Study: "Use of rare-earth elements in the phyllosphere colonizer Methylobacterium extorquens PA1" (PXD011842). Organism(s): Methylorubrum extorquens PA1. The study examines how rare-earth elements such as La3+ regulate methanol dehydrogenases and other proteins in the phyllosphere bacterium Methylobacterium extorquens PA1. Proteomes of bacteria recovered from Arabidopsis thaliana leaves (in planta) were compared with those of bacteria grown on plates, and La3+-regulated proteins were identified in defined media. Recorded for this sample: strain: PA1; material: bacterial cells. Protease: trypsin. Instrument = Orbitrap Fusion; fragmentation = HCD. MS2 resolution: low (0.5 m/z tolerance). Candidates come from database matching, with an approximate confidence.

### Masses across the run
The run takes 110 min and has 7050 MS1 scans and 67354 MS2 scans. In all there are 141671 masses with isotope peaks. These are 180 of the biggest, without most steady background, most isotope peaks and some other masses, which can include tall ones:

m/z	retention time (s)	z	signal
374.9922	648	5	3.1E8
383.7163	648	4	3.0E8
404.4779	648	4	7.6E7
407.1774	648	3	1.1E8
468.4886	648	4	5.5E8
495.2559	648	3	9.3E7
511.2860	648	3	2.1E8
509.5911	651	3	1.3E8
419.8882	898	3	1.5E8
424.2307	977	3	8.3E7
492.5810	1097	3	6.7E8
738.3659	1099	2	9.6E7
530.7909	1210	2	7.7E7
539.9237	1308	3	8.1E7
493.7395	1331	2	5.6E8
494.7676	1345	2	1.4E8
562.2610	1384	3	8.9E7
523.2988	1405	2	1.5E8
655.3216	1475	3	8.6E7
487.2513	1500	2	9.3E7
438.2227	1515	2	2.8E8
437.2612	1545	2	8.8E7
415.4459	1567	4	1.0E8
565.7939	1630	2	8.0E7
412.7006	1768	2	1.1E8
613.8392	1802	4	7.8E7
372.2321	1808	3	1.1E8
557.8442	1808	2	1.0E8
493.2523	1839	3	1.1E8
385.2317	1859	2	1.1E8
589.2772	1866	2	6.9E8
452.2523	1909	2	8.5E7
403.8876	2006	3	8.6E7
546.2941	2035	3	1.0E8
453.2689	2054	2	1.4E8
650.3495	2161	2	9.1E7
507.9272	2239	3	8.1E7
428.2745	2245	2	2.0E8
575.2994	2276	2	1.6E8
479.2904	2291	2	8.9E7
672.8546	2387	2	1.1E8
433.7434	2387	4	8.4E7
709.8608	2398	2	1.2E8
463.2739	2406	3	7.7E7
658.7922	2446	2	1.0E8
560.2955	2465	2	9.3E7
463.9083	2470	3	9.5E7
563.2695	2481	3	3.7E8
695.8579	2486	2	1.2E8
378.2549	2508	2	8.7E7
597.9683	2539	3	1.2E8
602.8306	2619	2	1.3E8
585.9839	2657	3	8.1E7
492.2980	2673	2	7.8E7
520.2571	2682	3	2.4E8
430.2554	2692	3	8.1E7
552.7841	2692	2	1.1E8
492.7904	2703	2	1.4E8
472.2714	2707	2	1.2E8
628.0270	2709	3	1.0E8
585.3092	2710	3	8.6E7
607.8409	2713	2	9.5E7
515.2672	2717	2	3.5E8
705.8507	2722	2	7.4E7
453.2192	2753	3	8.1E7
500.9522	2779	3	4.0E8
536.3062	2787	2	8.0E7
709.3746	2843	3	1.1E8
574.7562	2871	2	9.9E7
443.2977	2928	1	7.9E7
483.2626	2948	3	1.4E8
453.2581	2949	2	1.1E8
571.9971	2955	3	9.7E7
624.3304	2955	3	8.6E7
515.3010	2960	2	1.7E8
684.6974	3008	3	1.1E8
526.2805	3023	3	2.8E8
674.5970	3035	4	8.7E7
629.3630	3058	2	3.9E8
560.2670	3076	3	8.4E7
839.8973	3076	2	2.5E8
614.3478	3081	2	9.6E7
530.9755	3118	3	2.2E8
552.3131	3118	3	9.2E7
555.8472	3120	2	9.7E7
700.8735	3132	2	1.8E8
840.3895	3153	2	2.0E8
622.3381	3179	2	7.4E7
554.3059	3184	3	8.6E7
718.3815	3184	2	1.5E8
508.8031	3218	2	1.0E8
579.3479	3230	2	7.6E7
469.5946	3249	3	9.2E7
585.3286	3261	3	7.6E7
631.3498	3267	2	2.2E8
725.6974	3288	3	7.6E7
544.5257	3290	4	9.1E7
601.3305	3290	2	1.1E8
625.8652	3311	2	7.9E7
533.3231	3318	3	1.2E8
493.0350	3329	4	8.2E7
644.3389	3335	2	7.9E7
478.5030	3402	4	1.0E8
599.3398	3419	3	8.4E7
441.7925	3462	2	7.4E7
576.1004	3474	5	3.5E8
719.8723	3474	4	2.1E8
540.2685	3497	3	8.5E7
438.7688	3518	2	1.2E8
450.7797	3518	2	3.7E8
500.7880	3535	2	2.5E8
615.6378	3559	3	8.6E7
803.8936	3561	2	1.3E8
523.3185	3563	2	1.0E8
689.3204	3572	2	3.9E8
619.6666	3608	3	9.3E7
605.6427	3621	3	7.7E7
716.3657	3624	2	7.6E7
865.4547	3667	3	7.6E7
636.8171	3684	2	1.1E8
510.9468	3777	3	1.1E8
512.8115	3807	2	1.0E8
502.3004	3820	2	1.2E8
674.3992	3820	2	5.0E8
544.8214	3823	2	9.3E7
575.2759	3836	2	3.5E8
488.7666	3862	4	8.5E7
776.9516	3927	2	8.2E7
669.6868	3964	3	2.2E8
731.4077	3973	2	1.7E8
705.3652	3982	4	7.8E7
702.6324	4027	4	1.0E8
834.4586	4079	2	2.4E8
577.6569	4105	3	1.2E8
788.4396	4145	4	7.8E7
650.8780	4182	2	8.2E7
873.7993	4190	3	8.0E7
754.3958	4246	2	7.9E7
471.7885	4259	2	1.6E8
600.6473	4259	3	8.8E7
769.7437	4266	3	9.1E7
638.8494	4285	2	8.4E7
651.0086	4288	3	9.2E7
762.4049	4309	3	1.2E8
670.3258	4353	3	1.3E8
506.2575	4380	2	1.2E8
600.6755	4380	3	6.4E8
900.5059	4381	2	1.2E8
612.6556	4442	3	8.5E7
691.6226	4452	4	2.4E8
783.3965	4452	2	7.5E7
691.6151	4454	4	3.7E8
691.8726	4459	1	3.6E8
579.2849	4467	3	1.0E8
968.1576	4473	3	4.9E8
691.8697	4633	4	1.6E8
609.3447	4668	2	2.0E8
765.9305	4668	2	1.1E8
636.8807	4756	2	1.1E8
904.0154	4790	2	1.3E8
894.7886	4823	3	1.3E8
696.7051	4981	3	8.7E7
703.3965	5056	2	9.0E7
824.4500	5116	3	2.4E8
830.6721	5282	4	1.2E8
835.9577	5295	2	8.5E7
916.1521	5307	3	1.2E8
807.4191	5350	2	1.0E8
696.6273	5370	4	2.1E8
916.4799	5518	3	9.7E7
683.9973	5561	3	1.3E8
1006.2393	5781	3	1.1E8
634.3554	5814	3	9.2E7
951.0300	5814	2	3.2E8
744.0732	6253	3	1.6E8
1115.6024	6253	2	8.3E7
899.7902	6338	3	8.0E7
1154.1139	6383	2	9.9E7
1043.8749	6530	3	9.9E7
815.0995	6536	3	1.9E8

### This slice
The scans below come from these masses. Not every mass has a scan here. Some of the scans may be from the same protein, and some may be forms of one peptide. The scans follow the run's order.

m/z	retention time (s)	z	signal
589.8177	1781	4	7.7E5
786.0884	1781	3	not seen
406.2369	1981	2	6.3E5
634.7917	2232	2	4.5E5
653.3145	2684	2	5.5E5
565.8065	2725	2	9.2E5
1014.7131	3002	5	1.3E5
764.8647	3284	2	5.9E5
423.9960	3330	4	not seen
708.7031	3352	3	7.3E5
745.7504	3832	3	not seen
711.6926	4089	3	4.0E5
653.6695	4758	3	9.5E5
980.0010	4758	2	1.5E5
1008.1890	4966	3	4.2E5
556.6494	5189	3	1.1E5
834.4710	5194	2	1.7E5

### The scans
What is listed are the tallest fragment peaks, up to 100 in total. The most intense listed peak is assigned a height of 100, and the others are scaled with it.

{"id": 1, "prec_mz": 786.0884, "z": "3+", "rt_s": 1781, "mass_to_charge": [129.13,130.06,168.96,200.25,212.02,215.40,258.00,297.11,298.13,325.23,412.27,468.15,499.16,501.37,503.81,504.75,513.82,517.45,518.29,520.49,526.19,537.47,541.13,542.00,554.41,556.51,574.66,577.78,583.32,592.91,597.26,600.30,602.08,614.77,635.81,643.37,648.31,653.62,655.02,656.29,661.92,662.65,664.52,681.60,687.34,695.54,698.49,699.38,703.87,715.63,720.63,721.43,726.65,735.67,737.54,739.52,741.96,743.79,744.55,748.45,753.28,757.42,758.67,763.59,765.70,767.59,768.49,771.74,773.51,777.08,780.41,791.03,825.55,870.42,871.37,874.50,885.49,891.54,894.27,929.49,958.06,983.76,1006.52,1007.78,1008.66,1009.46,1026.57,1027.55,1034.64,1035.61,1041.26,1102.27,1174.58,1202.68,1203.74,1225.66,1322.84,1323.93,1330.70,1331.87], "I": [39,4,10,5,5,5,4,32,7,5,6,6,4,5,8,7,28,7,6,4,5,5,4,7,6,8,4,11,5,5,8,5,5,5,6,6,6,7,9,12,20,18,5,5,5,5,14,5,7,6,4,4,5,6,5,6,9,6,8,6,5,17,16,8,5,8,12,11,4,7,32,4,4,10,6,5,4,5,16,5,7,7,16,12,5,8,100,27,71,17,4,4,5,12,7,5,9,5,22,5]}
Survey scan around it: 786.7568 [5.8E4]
Assignments: 513.82 (y10²⁺), 556.51 (y5), 577.78 (y11²⁺), 643.37 (y6), 661.92 (y13²⁺), 744.55 (y7), 771.74 (b17²⁺), 780.41 (parent-H2O³⁺), 1026.57 (y10), 1027.55 (y10 isotope), 1034.64 (b12 or b23²⁺), 1202.68 (b14), 1203.74 (b14 isotope), 1225.66 (y12), 1322.84 (y13), 1323.93 (y13 isotope), 1330.70 (b15), 1331.87 (b15 isotope)
Assignment: GPSGPARPSAGVPAKPNATSGPLNR
Probability correct: 99%
Source protein: Chromosomal replication initiator protein DnaA (dnaA, B7L000, Methylorubrum extorquens)

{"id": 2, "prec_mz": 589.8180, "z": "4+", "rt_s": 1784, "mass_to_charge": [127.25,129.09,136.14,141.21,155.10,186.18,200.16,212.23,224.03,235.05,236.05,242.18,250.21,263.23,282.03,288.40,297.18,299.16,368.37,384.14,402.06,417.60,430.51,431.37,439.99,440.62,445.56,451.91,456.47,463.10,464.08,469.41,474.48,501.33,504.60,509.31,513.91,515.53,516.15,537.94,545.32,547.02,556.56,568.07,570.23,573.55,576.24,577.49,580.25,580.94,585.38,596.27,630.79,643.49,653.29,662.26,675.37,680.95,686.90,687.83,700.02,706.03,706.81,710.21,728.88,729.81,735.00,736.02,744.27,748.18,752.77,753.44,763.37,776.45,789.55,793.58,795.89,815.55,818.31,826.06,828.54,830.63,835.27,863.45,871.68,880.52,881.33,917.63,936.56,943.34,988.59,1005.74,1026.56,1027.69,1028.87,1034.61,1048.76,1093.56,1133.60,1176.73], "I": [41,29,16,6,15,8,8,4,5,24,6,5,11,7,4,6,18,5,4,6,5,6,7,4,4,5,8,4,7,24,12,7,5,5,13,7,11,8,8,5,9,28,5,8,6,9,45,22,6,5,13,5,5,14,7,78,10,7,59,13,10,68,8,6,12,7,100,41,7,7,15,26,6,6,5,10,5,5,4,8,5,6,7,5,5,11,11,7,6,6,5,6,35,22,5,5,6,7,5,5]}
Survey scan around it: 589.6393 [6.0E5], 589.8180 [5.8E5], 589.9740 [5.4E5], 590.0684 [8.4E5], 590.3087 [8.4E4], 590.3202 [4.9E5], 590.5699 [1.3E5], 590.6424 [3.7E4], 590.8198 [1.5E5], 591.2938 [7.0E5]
The same neutral mass as scan 1, at another charge and at about the same time. Recurring here: scan 1's y6, y10, y10²⁺ and y13²⁺.
Assignments: 127.25 (a2), 155.10 (b2), 242.18 (b3), 250.21 (y4²⁺), 299.16 (b4), 513.91 (y10²⁺), 585.38 (parent-H2O⁴⁺), 643.49 (y6), 662.26 (y13²⁺), 686.90 (y21³⁺), 706.03 (y22³⁺), 735.00 (y23³⁺), 815.55 (y8), 1026.56 (y10), 1027.69 (y10 isotope)
Assignment: GPSGPARPSAGVPAKPNATSGPLNR
Probability correct: 99%
Source protein: Chromosomal replication initiator protein DnaA (dnaA, B7L000, Methylorubrum extorquens)

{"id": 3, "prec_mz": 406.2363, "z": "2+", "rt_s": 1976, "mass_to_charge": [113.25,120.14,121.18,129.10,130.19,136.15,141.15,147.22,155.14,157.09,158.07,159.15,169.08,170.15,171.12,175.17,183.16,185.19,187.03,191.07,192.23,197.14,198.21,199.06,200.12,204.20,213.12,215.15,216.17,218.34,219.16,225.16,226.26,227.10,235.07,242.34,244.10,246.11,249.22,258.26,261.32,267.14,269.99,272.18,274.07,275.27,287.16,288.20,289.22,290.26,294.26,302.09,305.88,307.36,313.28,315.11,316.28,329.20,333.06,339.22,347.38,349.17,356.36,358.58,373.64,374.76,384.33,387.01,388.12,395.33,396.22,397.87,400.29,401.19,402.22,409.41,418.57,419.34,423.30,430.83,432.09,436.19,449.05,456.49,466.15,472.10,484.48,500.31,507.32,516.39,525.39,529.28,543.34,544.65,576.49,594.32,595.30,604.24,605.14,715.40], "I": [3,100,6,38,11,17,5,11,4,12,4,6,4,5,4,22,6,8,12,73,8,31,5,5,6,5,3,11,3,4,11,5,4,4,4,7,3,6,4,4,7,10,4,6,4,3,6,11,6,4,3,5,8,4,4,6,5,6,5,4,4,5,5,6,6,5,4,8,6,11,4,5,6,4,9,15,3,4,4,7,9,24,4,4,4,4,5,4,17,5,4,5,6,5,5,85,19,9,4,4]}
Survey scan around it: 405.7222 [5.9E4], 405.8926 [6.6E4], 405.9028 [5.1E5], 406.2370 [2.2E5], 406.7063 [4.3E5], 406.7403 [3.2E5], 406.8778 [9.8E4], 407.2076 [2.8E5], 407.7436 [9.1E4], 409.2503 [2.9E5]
Assignments: none made
Assignment: no confident match

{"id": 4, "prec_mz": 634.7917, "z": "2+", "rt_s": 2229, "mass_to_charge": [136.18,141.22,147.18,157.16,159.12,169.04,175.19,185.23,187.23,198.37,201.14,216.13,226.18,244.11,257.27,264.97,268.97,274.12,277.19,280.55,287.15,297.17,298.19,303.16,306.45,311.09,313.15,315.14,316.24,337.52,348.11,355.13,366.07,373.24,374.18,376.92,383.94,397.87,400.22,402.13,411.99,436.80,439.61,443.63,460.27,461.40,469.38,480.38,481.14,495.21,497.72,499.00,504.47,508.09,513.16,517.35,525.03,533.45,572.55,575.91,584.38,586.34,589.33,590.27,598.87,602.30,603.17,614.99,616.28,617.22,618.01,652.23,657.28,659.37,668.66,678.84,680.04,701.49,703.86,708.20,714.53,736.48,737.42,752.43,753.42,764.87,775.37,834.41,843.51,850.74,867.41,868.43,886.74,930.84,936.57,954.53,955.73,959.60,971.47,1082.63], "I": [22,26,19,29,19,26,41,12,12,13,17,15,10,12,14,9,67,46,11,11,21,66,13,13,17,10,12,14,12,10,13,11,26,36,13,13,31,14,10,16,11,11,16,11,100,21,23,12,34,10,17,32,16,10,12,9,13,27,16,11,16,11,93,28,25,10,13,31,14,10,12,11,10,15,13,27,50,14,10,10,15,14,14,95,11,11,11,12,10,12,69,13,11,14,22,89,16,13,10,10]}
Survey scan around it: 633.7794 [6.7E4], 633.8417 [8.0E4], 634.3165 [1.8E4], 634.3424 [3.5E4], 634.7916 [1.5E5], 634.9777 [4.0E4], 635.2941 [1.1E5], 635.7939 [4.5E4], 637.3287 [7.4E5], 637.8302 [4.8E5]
Assignments: 136.18 (imm(Y)), 159.12 (a2), 169.04 (b2-H2O), 175.19 (y1), 216.13 (a3), 244.11 (b3), 274.12 (y2), 287.15 (a4), 297.17 (b4-H2O), 315.14 (b4), 373.24 (y3), 402.13 (b5), 460.27 (y4), 461.40 (y4 isotope), 589.33 (y5), 590.27 (y5 isotope), 752.43 (y6), 753.42 (y6 isotope), 867.41 (y7), 868.43 (y7 isotope), 954.53 (y8), 1082.63 (y10)
Assignment: EGGASDYESVVR
Probability correct: 99%
Source protein: D-3-phosphoglycerate dehydrogenase (TK0001_5675, A0A2N9AY29, Methylorubrum extorquens)

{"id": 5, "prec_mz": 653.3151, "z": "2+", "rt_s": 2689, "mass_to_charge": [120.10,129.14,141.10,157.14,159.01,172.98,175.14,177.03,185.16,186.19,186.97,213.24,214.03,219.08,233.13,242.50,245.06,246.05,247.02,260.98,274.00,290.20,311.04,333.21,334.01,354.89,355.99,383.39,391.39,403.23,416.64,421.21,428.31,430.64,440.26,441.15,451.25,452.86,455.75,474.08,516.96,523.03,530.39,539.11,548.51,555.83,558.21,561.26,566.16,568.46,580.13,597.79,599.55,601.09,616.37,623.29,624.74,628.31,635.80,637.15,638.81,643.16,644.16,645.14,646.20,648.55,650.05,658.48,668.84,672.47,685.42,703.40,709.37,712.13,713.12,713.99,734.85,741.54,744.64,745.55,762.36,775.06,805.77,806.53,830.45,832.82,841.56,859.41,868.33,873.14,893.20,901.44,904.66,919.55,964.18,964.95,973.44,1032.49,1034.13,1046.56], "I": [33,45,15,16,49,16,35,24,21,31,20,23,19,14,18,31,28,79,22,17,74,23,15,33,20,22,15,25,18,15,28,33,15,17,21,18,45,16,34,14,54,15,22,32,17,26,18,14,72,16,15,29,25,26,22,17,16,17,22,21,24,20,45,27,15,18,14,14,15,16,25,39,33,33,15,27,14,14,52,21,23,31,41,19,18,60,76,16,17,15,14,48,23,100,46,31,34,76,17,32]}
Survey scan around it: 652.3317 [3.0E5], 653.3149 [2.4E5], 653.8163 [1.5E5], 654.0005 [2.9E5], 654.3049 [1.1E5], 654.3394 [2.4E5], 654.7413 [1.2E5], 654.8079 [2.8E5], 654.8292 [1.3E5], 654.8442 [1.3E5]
Assignments: 157.14 (y1-H2O), 159.01 (imm(W)), 175.14 (y1), 246.05 (a2), 274.00 (b2), 290.20 (y2), 403.23 (y3), 516.96 (y8²⁺), 566.16 (y4), 644.16 (parent-H2O²⁺), 703.40 (y5), 919.55 (y7), 1032.49 (y8)
Assignment: SWIESHYIDR
Probability correct: 90%
Source protein: Chromosomal replication initiator protein DnaA (dnaA, B7L000, Methylorubrum extorquens)

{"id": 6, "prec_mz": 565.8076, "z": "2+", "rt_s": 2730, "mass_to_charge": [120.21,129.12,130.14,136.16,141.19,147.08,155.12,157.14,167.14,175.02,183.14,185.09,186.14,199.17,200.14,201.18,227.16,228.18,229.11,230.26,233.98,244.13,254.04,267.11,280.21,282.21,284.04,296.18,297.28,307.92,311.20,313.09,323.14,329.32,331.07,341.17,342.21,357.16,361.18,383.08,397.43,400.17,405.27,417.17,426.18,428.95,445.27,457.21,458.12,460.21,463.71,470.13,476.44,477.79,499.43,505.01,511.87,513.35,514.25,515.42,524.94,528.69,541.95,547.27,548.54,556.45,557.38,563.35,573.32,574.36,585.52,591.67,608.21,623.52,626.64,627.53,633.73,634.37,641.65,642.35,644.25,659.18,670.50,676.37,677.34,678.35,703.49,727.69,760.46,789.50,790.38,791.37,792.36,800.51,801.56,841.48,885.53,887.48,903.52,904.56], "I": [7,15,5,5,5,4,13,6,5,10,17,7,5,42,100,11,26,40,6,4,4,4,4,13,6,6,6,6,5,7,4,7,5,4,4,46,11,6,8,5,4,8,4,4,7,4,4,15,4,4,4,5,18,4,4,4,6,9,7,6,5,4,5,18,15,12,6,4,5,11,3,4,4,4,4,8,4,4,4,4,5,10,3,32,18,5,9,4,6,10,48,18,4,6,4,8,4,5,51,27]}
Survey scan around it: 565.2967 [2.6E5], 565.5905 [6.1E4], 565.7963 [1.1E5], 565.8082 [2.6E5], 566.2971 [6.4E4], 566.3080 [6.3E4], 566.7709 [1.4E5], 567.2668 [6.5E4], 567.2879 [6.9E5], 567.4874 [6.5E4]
Assignments: 129.12 (y1-H2O), 147.08 (y1), 200.14 (a2), 228.18 (b2), 341.17 (b3), 445.27 (y4), 574.36 (y5), 703.49 (y6), 790.38 (y7), 791.37 (y7 isotope), 903.52 (y8), 904.56 (y8 isotope)
Assignment: NLLSEENLAK
Probability correct: 99%
Source protein: D-3-phosphoglycerate dehydrogenase (TK0001_5675, A0A2N9AY29, Methylorubrum extorquens)

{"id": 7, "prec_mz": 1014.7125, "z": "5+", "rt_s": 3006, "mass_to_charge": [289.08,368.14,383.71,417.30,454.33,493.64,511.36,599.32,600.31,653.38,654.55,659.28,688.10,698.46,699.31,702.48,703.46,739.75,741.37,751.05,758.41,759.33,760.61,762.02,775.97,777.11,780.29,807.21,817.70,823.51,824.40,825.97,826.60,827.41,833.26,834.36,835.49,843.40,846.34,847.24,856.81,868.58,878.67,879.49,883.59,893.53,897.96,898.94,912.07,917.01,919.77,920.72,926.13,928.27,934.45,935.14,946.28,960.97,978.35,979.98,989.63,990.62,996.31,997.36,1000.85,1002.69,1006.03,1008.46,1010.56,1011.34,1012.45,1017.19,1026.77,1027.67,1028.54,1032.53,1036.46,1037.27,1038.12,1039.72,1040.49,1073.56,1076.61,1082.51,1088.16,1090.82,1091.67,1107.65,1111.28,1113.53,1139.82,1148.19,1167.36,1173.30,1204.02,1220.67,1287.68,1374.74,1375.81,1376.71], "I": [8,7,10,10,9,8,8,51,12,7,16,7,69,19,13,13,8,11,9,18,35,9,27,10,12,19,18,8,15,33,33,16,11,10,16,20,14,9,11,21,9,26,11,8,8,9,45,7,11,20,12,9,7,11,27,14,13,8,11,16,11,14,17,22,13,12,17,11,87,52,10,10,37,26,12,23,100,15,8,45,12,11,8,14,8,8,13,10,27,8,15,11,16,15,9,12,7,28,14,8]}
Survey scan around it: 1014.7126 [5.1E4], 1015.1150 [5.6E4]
Assignments: none made
Assignment: unidentified

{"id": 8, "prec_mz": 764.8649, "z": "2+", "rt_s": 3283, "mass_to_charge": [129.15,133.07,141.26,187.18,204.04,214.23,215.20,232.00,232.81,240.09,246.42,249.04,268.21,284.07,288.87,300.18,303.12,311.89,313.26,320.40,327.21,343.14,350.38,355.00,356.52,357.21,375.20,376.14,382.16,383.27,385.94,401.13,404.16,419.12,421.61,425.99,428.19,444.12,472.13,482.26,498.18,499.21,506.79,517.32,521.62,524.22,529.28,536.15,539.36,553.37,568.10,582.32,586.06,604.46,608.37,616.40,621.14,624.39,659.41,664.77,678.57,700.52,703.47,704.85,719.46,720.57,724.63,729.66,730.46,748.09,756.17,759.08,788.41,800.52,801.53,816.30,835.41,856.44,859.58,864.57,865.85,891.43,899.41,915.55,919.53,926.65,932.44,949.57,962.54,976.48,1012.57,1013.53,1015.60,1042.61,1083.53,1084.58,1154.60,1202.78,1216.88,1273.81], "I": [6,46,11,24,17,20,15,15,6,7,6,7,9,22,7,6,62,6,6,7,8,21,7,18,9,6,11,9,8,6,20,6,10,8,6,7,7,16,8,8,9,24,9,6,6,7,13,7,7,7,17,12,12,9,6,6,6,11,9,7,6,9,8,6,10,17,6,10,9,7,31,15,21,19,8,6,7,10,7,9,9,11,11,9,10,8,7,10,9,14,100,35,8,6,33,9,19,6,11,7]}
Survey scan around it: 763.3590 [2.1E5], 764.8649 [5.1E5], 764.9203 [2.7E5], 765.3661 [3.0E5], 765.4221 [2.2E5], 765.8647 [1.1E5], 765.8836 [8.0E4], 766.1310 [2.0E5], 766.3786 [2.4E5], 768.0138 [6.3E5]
Assignments: 187.18 (a2), 215.20 (b2), 343.14 (y3), 357.21 (b3-H2O), 375.20 (b3), 428.19 (b4-H2O), 499.21 (b5-H2O), 506.79 (y9²⁺), 517.32 (b5), 529.28 (y4), 756.17 (parent-H2O²⁺), 800.52 (y7), 801.53 (y7 isotope), 915.55 (y8), 1012.57 (y9), 1013.53 (y9 isotope), 1083.53 (y10), 1084.58 (y10 isotope), 1154.60 (y11)
Assignment: TLC[+57.0215]AAPDAAEWPAR
Probability correct: 99%
Source protein: TIGR02301 family protein (BK022_26150, A0A1S1P3M8, Methylorubrum extorquens)

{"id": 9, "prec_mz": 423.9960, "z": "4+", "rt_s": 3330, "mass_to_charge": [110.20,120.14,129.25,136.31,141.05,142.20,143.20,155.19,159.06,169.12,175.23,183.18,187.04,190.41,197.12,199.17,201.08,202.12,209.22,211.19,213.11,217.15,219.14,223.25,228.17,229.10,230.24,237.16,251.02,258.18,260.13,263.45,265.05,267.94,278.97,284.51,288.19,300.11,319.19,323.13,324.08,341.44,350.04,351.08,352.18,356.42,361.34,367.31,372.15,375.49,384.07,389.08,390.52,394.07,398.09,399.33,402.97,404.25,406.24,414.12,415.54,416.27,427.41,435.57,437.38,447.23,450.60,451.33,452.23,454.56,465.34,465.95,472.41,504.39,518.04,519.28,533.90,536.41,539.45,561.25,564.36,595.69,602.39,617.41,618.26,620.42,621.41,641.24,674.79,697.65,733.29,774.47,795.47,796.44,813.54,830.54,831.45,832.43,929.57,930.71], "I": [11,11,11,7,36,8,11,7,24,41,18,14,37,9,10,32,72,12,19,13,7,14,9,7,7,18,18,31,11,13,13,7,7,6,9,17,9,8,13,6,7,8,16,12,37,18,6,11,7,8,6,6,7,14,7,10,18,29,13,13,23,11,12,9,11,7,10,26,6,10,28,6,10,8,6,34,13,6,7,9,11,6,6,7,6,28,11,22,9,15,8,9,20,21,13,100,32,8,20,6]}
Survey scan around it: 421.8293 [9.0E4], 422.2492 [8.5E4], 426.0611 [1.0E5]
Assignments: 110.20 (imm(H)), 159.06 (a2), 169.12 (b2-H2O), 175.23 (y1), 187.04 (b2), 258.18 (y2-H2O), 300.11 (b3), 404.25 (y3), 465.34 (y8²⁺ or y12³⁺), 519.28 (y4), 533.90 (y9²⁺), 602.39 (y5-H2O), 620.42 (y5), 621.41 (y5 isotope), 697.65 (y12²⁺), 830.54 (y7), 831.45 (y7 isotope), 929.57 (y8), 930.71 (y8 isotope)
Assignment: ADIITLHVPLTDKTR
Probability correct: 99%
Source protein: D-3-phosphoglycerate dehydrogenase (TK0001_5675, A0A2N9AY29, Methylorubrum extorquens)

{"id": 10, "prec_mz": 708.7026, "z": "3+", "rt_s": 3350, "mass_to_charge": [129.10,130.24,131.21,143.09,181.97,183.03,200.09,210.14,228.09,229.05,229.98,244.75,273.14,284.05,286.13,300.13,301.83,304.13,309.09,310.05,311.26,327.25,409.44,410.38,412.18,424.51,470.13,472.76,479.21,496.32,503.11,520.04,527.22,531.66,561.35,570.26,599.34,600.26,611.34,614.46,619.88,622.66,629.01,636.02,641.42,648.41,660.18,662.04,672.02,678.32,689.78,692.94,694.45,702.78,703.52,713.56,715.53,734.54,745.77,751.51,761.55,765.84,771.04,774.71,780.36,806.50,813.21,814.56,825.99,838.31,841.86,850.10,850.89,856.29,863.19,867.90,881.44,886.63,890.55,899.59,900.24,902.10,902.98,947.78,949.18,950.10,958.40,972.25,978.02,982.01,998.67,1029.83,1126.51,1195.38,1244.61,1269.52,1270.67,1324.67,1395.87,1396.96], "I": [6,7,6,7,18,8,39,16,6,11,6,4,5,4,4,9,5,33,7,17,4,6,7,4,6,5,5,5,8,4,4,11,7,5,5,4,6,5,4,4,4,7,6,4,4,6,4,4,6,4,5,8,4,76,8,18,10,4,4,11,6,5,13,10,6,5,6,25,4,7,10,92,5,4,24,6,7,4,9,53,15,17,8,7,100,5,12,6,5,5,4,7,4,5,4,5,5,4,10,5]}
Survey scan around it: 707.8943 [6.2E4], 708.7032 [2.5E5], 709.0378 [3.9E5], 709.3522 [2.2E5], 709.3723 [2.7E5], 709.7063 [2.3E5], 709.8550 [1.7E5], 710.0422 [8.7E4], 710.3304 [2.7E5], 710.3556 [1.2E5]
Assignments: 200.09 (a2), 210.14 (b2-H2O or y3²⁺), 228.09 (b2), 286.13 (y2-H2O), 304.13 (y2), 310.05 (b3-NH3), 327.25 (b3), 479.21 (b5-H2O), 702.78 (parent-H2O³⁺), 713.56 (y12²⁺), 761.55 (b14²⁺), 771.04 (y13²⁺), 814.56 (y14²⁺), 850.10 (y15²⁺), 890.55 (y16-H2O²⁺), 899.59 (y16²⁺), 902.10 (b17-H2O²⁺), 949.18 (y17²⁺), 998.67 (y18²⁺), 1269.52 (y11), 1270.67 (y11 isotope)
Assignment: QVVVASDRPPTELEALDER
Probability correct: 99%
Source protein: Chromosomal replication initiator protein DnaA (dnaA, B7L000, Methylorubrum extorquens)

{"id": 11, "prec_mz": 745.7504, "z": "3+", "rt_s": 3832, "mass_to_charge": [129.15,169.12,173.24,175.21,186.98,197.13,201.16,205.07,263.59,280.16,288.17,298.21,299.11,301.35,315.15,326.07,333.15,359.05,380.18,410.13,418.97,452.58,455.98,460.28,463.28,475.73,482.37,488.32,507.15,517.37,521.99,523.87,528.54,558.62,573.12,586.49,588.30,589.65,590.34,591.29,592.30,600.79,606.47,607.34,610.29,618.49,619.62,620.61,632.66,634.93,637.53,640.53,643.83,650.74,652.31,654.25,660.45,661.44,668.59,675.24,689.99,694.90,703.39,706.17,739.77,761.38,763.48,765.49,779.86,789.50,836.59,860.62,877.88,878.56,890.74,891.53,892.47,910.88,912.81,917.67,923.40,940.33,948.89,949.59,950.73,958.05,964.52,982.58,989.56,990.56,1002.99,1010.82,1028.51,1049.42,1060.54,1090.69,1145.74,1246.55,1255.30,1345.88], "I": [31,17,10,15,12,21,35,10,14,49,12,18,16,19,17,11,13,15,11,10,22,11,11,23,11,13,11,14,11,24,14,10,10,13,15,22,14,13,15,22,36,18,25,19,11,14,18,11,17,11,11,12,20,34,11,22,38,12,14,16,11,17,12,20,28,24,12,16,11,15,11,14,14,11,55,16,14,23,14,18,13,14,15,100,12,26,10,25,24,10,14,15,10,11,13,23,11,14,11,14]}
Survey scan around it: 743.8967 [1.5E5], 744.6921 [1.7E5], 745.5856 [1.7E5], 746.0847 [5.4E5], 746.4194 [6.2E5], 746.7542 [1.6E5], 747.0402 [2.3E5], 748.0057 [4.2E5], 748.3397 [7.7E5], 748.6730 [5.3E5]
Assignments: 175.21 (y1), 280.16 (b3-H2O), 288.17 (y2), 298.21 (b3), 460.28 (y4), 488.32 (b5-H2O), 523.87 (b11²⁺), 643.83 (y12²⁺), 660.45 (y6), 661.44 (y6 isotope), 761.38 (y7), 878.56 (b9), 949.59 (b10), 950.73 (b10 isotope), 989.56 (y9), 990.56 (y9 isotope), 1090.69 (y10), 1145.74 (b12), 1345.88 (b14)
Assignment: LLAHATLTGAPVTVETAETAIR
Probability correct: 99%
Source protein: Chromosomal replication initiator protein DnaA (dnaA, B7L000, Methylorubrum extorquens)

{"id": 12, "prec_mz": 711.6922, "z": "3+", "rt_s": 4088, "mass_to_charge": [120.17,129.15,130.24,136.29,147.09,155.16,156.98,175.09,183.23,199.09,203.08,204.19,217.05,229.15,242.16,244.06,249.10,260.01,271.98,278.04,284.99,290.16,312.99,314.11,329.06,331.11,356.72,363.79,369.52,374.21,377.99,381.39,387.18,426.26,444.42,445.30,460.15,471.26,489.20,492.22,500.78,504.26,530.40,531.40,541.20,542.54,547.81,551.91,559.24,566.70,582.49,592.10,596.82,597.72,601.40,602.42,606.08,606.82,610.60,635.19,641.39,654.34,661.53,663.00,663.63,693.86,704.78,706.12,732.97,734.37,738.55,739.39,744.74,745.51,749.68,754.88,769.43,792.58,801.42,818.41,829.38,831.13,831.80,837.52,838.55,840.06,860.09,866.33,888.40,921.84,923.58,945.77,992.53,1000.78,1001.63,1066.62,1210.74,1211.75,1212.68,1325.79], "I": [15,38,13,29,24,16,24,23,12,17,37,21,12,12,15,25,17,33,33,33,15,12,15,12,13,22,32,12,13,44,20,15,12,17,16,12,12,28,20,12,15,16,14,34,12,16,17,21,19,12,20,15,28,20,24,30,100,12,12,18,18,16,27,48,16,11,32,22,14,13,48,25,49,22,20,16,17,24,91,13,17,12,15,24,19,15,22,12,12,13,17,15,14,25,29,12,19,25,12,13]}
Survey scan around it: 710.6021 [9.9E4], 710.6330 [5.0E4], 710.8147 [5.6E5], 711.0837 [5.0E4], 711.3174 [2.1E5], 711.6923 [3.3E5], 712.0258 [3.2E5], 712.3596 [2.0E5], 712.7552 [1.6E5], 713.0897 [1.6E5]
Assignments: 129.15 (y1-H2O), 136.29 (imm(Y)), 147.09 (y1), 175.09 (a2), 203.08 (b2), 290.16 (b3), 374.21 (y4), 387.18 (b4-H2O), 500.78 (y10²⁺), 530.40 (y6), 601.40 (y7), 606.08 (y12²⁺), 663.00 (y13²⁺), 738.55 (y8), 739.39 (y8 isotope), 744.74 (y14²⁺), 801.42 (y15²⁺), 831.13 (b16²⁺), 837.52 (y9), 923.58 (b9), 1000.78 (y10), 1210.74 (y12)
Assignment: SDSDGALYNPLYVHAGVGLGK
Probability correct: 99%
Source protein: Chromosomal replication initiator protein DnaA (dnaA, B7L000, Methylorubrum extorquens)

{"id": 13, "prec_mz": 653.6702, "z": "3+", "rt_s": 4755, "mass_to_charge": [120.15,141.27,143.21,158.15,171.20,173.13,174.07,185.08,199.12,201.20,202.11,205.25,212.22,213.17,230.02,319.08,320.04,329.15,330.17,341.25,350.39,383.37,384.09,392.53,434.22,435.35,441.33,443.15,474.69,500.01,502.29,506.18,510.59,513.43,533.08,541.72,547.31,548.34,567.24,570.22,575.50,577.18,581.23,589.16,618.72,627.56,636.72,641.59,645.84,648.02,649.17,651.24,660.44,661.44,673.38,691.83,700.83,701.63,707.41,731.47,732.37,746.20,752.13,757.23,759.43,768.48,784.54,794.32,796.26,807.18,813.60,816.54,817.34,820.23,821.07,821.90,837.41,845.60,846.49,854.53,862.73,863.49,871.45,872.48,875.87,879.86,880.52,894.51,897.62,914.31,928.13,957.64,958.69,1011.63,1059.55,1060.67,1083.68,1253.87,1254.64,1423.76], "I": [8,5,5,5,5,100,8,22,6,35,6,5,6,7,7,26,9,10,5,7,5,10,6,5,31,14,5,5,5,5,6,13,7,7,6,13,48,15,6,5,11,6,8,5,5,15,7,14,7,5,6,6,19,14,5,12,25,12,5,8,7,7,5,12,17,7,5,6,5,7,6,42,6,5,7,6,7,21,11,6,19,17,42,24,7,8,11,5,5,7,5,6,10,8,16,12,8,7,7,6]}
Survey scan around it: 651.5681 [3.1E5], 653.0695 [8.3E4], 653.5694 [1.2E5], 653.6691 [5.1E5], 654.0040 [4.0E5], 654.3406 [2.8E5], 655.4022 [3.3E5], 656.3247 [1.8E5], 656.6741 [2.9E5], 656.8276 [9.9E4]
Assignments: 120.15 (imm(F)), 158.15 (y1-NH3), 173.13 (a2), 201.20 (b2), 319.08 (y3), 329.15 (b3), 434.22 (y4), 547.31 (y5), 548.34 (y5 isotope), 627.56 (y12²⁺), 641.59 (b12-H2O²⁺), 660.44 (y6), 700.83 (y13²⁺), 731.47 (y7), 821.07 (b15²⁺), 845.60 (y8), 846.49 (y8 isotope), 879.86 (y16²⁺), 958.69 (y9), 1059.55 (y10), 1060.67 (y10 isotope), 1253.87 (y12)
Assignment: SIQTEFGHTLNALIDSGR
Probability correct: 99%
Source protein: Chromosomal replication initiator protein DnaA (dnaA, B7L000, Methylorubrum extorquens)

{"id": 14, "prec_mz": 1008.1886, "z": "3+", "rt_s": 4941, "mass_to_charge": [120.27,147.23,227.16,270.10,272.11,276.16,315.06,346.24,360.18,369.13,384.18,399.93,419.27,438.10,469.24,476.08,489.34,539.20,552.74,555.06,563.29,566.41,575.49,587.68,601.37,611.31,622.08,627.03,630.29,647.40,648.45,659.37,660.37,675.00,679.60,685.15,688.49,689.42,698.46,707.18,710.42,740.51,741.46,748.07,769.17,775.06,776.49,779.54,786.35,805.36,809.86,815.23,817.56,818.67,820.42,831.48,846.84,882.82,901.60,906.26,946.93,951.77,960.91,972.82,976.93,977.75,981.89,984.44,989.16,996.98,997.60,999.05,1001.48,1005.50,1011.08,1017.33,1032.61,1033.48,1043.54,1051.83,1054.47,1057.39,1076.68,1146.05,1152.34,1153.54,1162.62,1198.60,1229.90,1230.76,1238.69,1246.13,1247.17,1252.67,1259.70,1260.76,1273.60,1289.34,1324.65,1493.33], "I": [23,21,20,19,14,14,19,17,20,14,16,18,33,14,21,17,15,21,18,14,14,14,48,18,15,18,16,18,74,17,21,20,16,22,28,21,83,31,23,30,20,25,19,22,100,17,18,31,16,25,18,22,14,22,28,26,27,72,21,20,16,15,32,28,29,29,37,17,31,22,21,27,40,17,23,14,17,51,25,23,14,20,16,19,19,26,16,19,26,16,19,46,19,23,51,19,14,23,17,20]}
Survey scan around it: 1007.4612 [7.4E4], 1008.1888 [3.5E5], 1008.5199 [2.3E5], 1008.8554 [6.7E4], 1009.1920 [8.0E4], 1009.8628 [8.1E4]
Assignments: none made
Assignment: no confident match

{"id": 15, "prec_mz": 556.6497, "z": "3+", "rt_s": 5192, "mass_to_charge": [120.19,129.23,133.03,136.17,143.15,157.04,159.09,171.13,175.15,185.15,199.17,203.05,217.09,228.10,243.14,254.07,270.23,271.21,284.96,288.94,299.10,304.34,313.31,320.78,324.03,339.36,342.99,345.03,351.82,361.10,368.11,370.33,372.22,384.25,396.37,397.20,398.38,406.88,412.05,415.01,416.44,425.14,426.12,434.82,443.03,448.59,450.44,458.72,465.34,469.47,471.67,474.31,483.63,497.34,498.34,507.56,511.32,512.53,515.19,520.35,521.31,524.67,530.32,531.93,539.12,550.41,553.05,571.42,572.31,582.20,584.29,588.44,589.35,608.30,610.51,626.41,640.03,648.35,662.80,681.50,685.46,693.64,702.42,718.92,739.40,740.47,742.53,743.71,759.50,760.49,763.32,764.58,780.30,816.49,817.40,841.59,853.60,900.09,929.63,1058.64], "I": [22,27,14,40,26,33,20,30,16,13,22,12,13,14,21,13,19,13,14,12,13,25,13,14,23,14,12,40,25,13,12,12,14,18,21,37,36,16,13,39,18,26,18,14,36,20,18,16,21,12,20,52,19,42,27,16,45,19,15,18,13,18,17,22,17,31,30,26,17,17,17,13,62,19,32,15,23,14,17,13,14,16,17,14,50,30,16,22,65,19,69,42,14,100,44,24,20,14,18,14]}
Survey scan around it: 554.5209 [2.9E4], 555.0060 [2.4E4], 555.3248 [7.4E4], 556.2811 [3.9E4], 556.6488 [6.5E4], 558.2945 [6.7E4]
Assignments: 157.04 (a2 or y1-H2O), 175.15 (y1), 185.15 (b2), 270.23 (y2-H2O), 299.10 (b4), 345.03 (y3), 370.33 (b8²⁺), 465.34 (y9²⁺), 474.31 (y4), 511.32 (b6), 589.35 (y5), 610.51 (b7), 685.46 (y13²⁺ or y6-NH3), 702.42 (y6), 739.40 (b8), 740.47 (b8 isotope), 759.50 (y7), 760.49 (y7 isotope), 816.49 (y8), 817.40 (y8 isotope), 929.63 (y9), 1058.64 (y10)
Assignment: LAGGLVVEIGGLDEGLR
Probability correct: 99%
Source protein: Chromosomal replication initiator protein DnaA (dnaA, B7L000, Methylorubrum extorquens)

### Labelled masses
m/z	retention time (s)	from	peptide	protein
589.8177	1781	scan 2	GPSGPARPSAGVPAKPNATSGPLNR	dnaA
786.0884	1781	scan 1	GPSGPARPSAGVPAKPNATSGPLNR	dnaA
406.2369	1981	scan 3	not assigned	-
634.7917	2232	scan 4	EGGASDYESVVR	D-3-phosphoglycerate dehydrogenase (A0A2N9AY29)
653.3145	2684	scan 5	SWIESHYIDR	dnaA
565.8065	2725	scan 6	NLLSEENLAK	D-3-phosphoglycerate dehydrogenase (A0A2N9AY29)
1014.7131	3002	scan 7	not assigned	-
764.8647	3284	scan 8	TLC[+57.0215]AAPDAAEWPAR	TIGR02301 family protein (A0A1S1P3M8)
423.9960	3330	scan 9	ADIITLHVPLTDKTR	D-3-phosphoglycerate dehydrogenase (A0A2N9AY29)
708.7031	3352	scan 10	QVVVASDRPPTELEALDER	dnaA
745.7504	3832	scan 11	LLAHATLTGAPVTVETAETAIR	dnaA
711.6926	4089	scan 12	SDSDGALYNPLYVHAGVGLGK	dnaA
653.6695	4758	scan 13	SIQTEFGHTLNALIDSGR	dnaA
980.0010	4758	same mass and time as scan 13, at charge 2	SIQTEFGHTLNALIDSGR	dnaA
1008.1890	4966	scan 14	not assigned	-
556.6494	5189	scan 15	LAGGLVVEIGGLDEGLR	dnaA
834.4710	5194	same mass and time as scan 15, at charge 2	LAGGLVVEIGGLDEGLR	dnaA

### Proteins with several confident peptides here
- Scans 1, 2, 5, 10, 11, 12, 13 and 15: 7 peptides of Chromosomal replication initiator protein DnaA (dnaA, B7L000, Methylorubrum extorquens). These scans cover residues 69-78, 99-123, 189-209, 273-309, 314-330 and 376-397 of its 501 residues.
- Scans 4, 6 and 9: 3 peptides of D-3-phosphoglycerate dehydrogenase (TK0001_5675, A0A2N9AY29, Methylorubrum extorquens). These scans cover residues 207-231 and 415-426 of its 639 residues.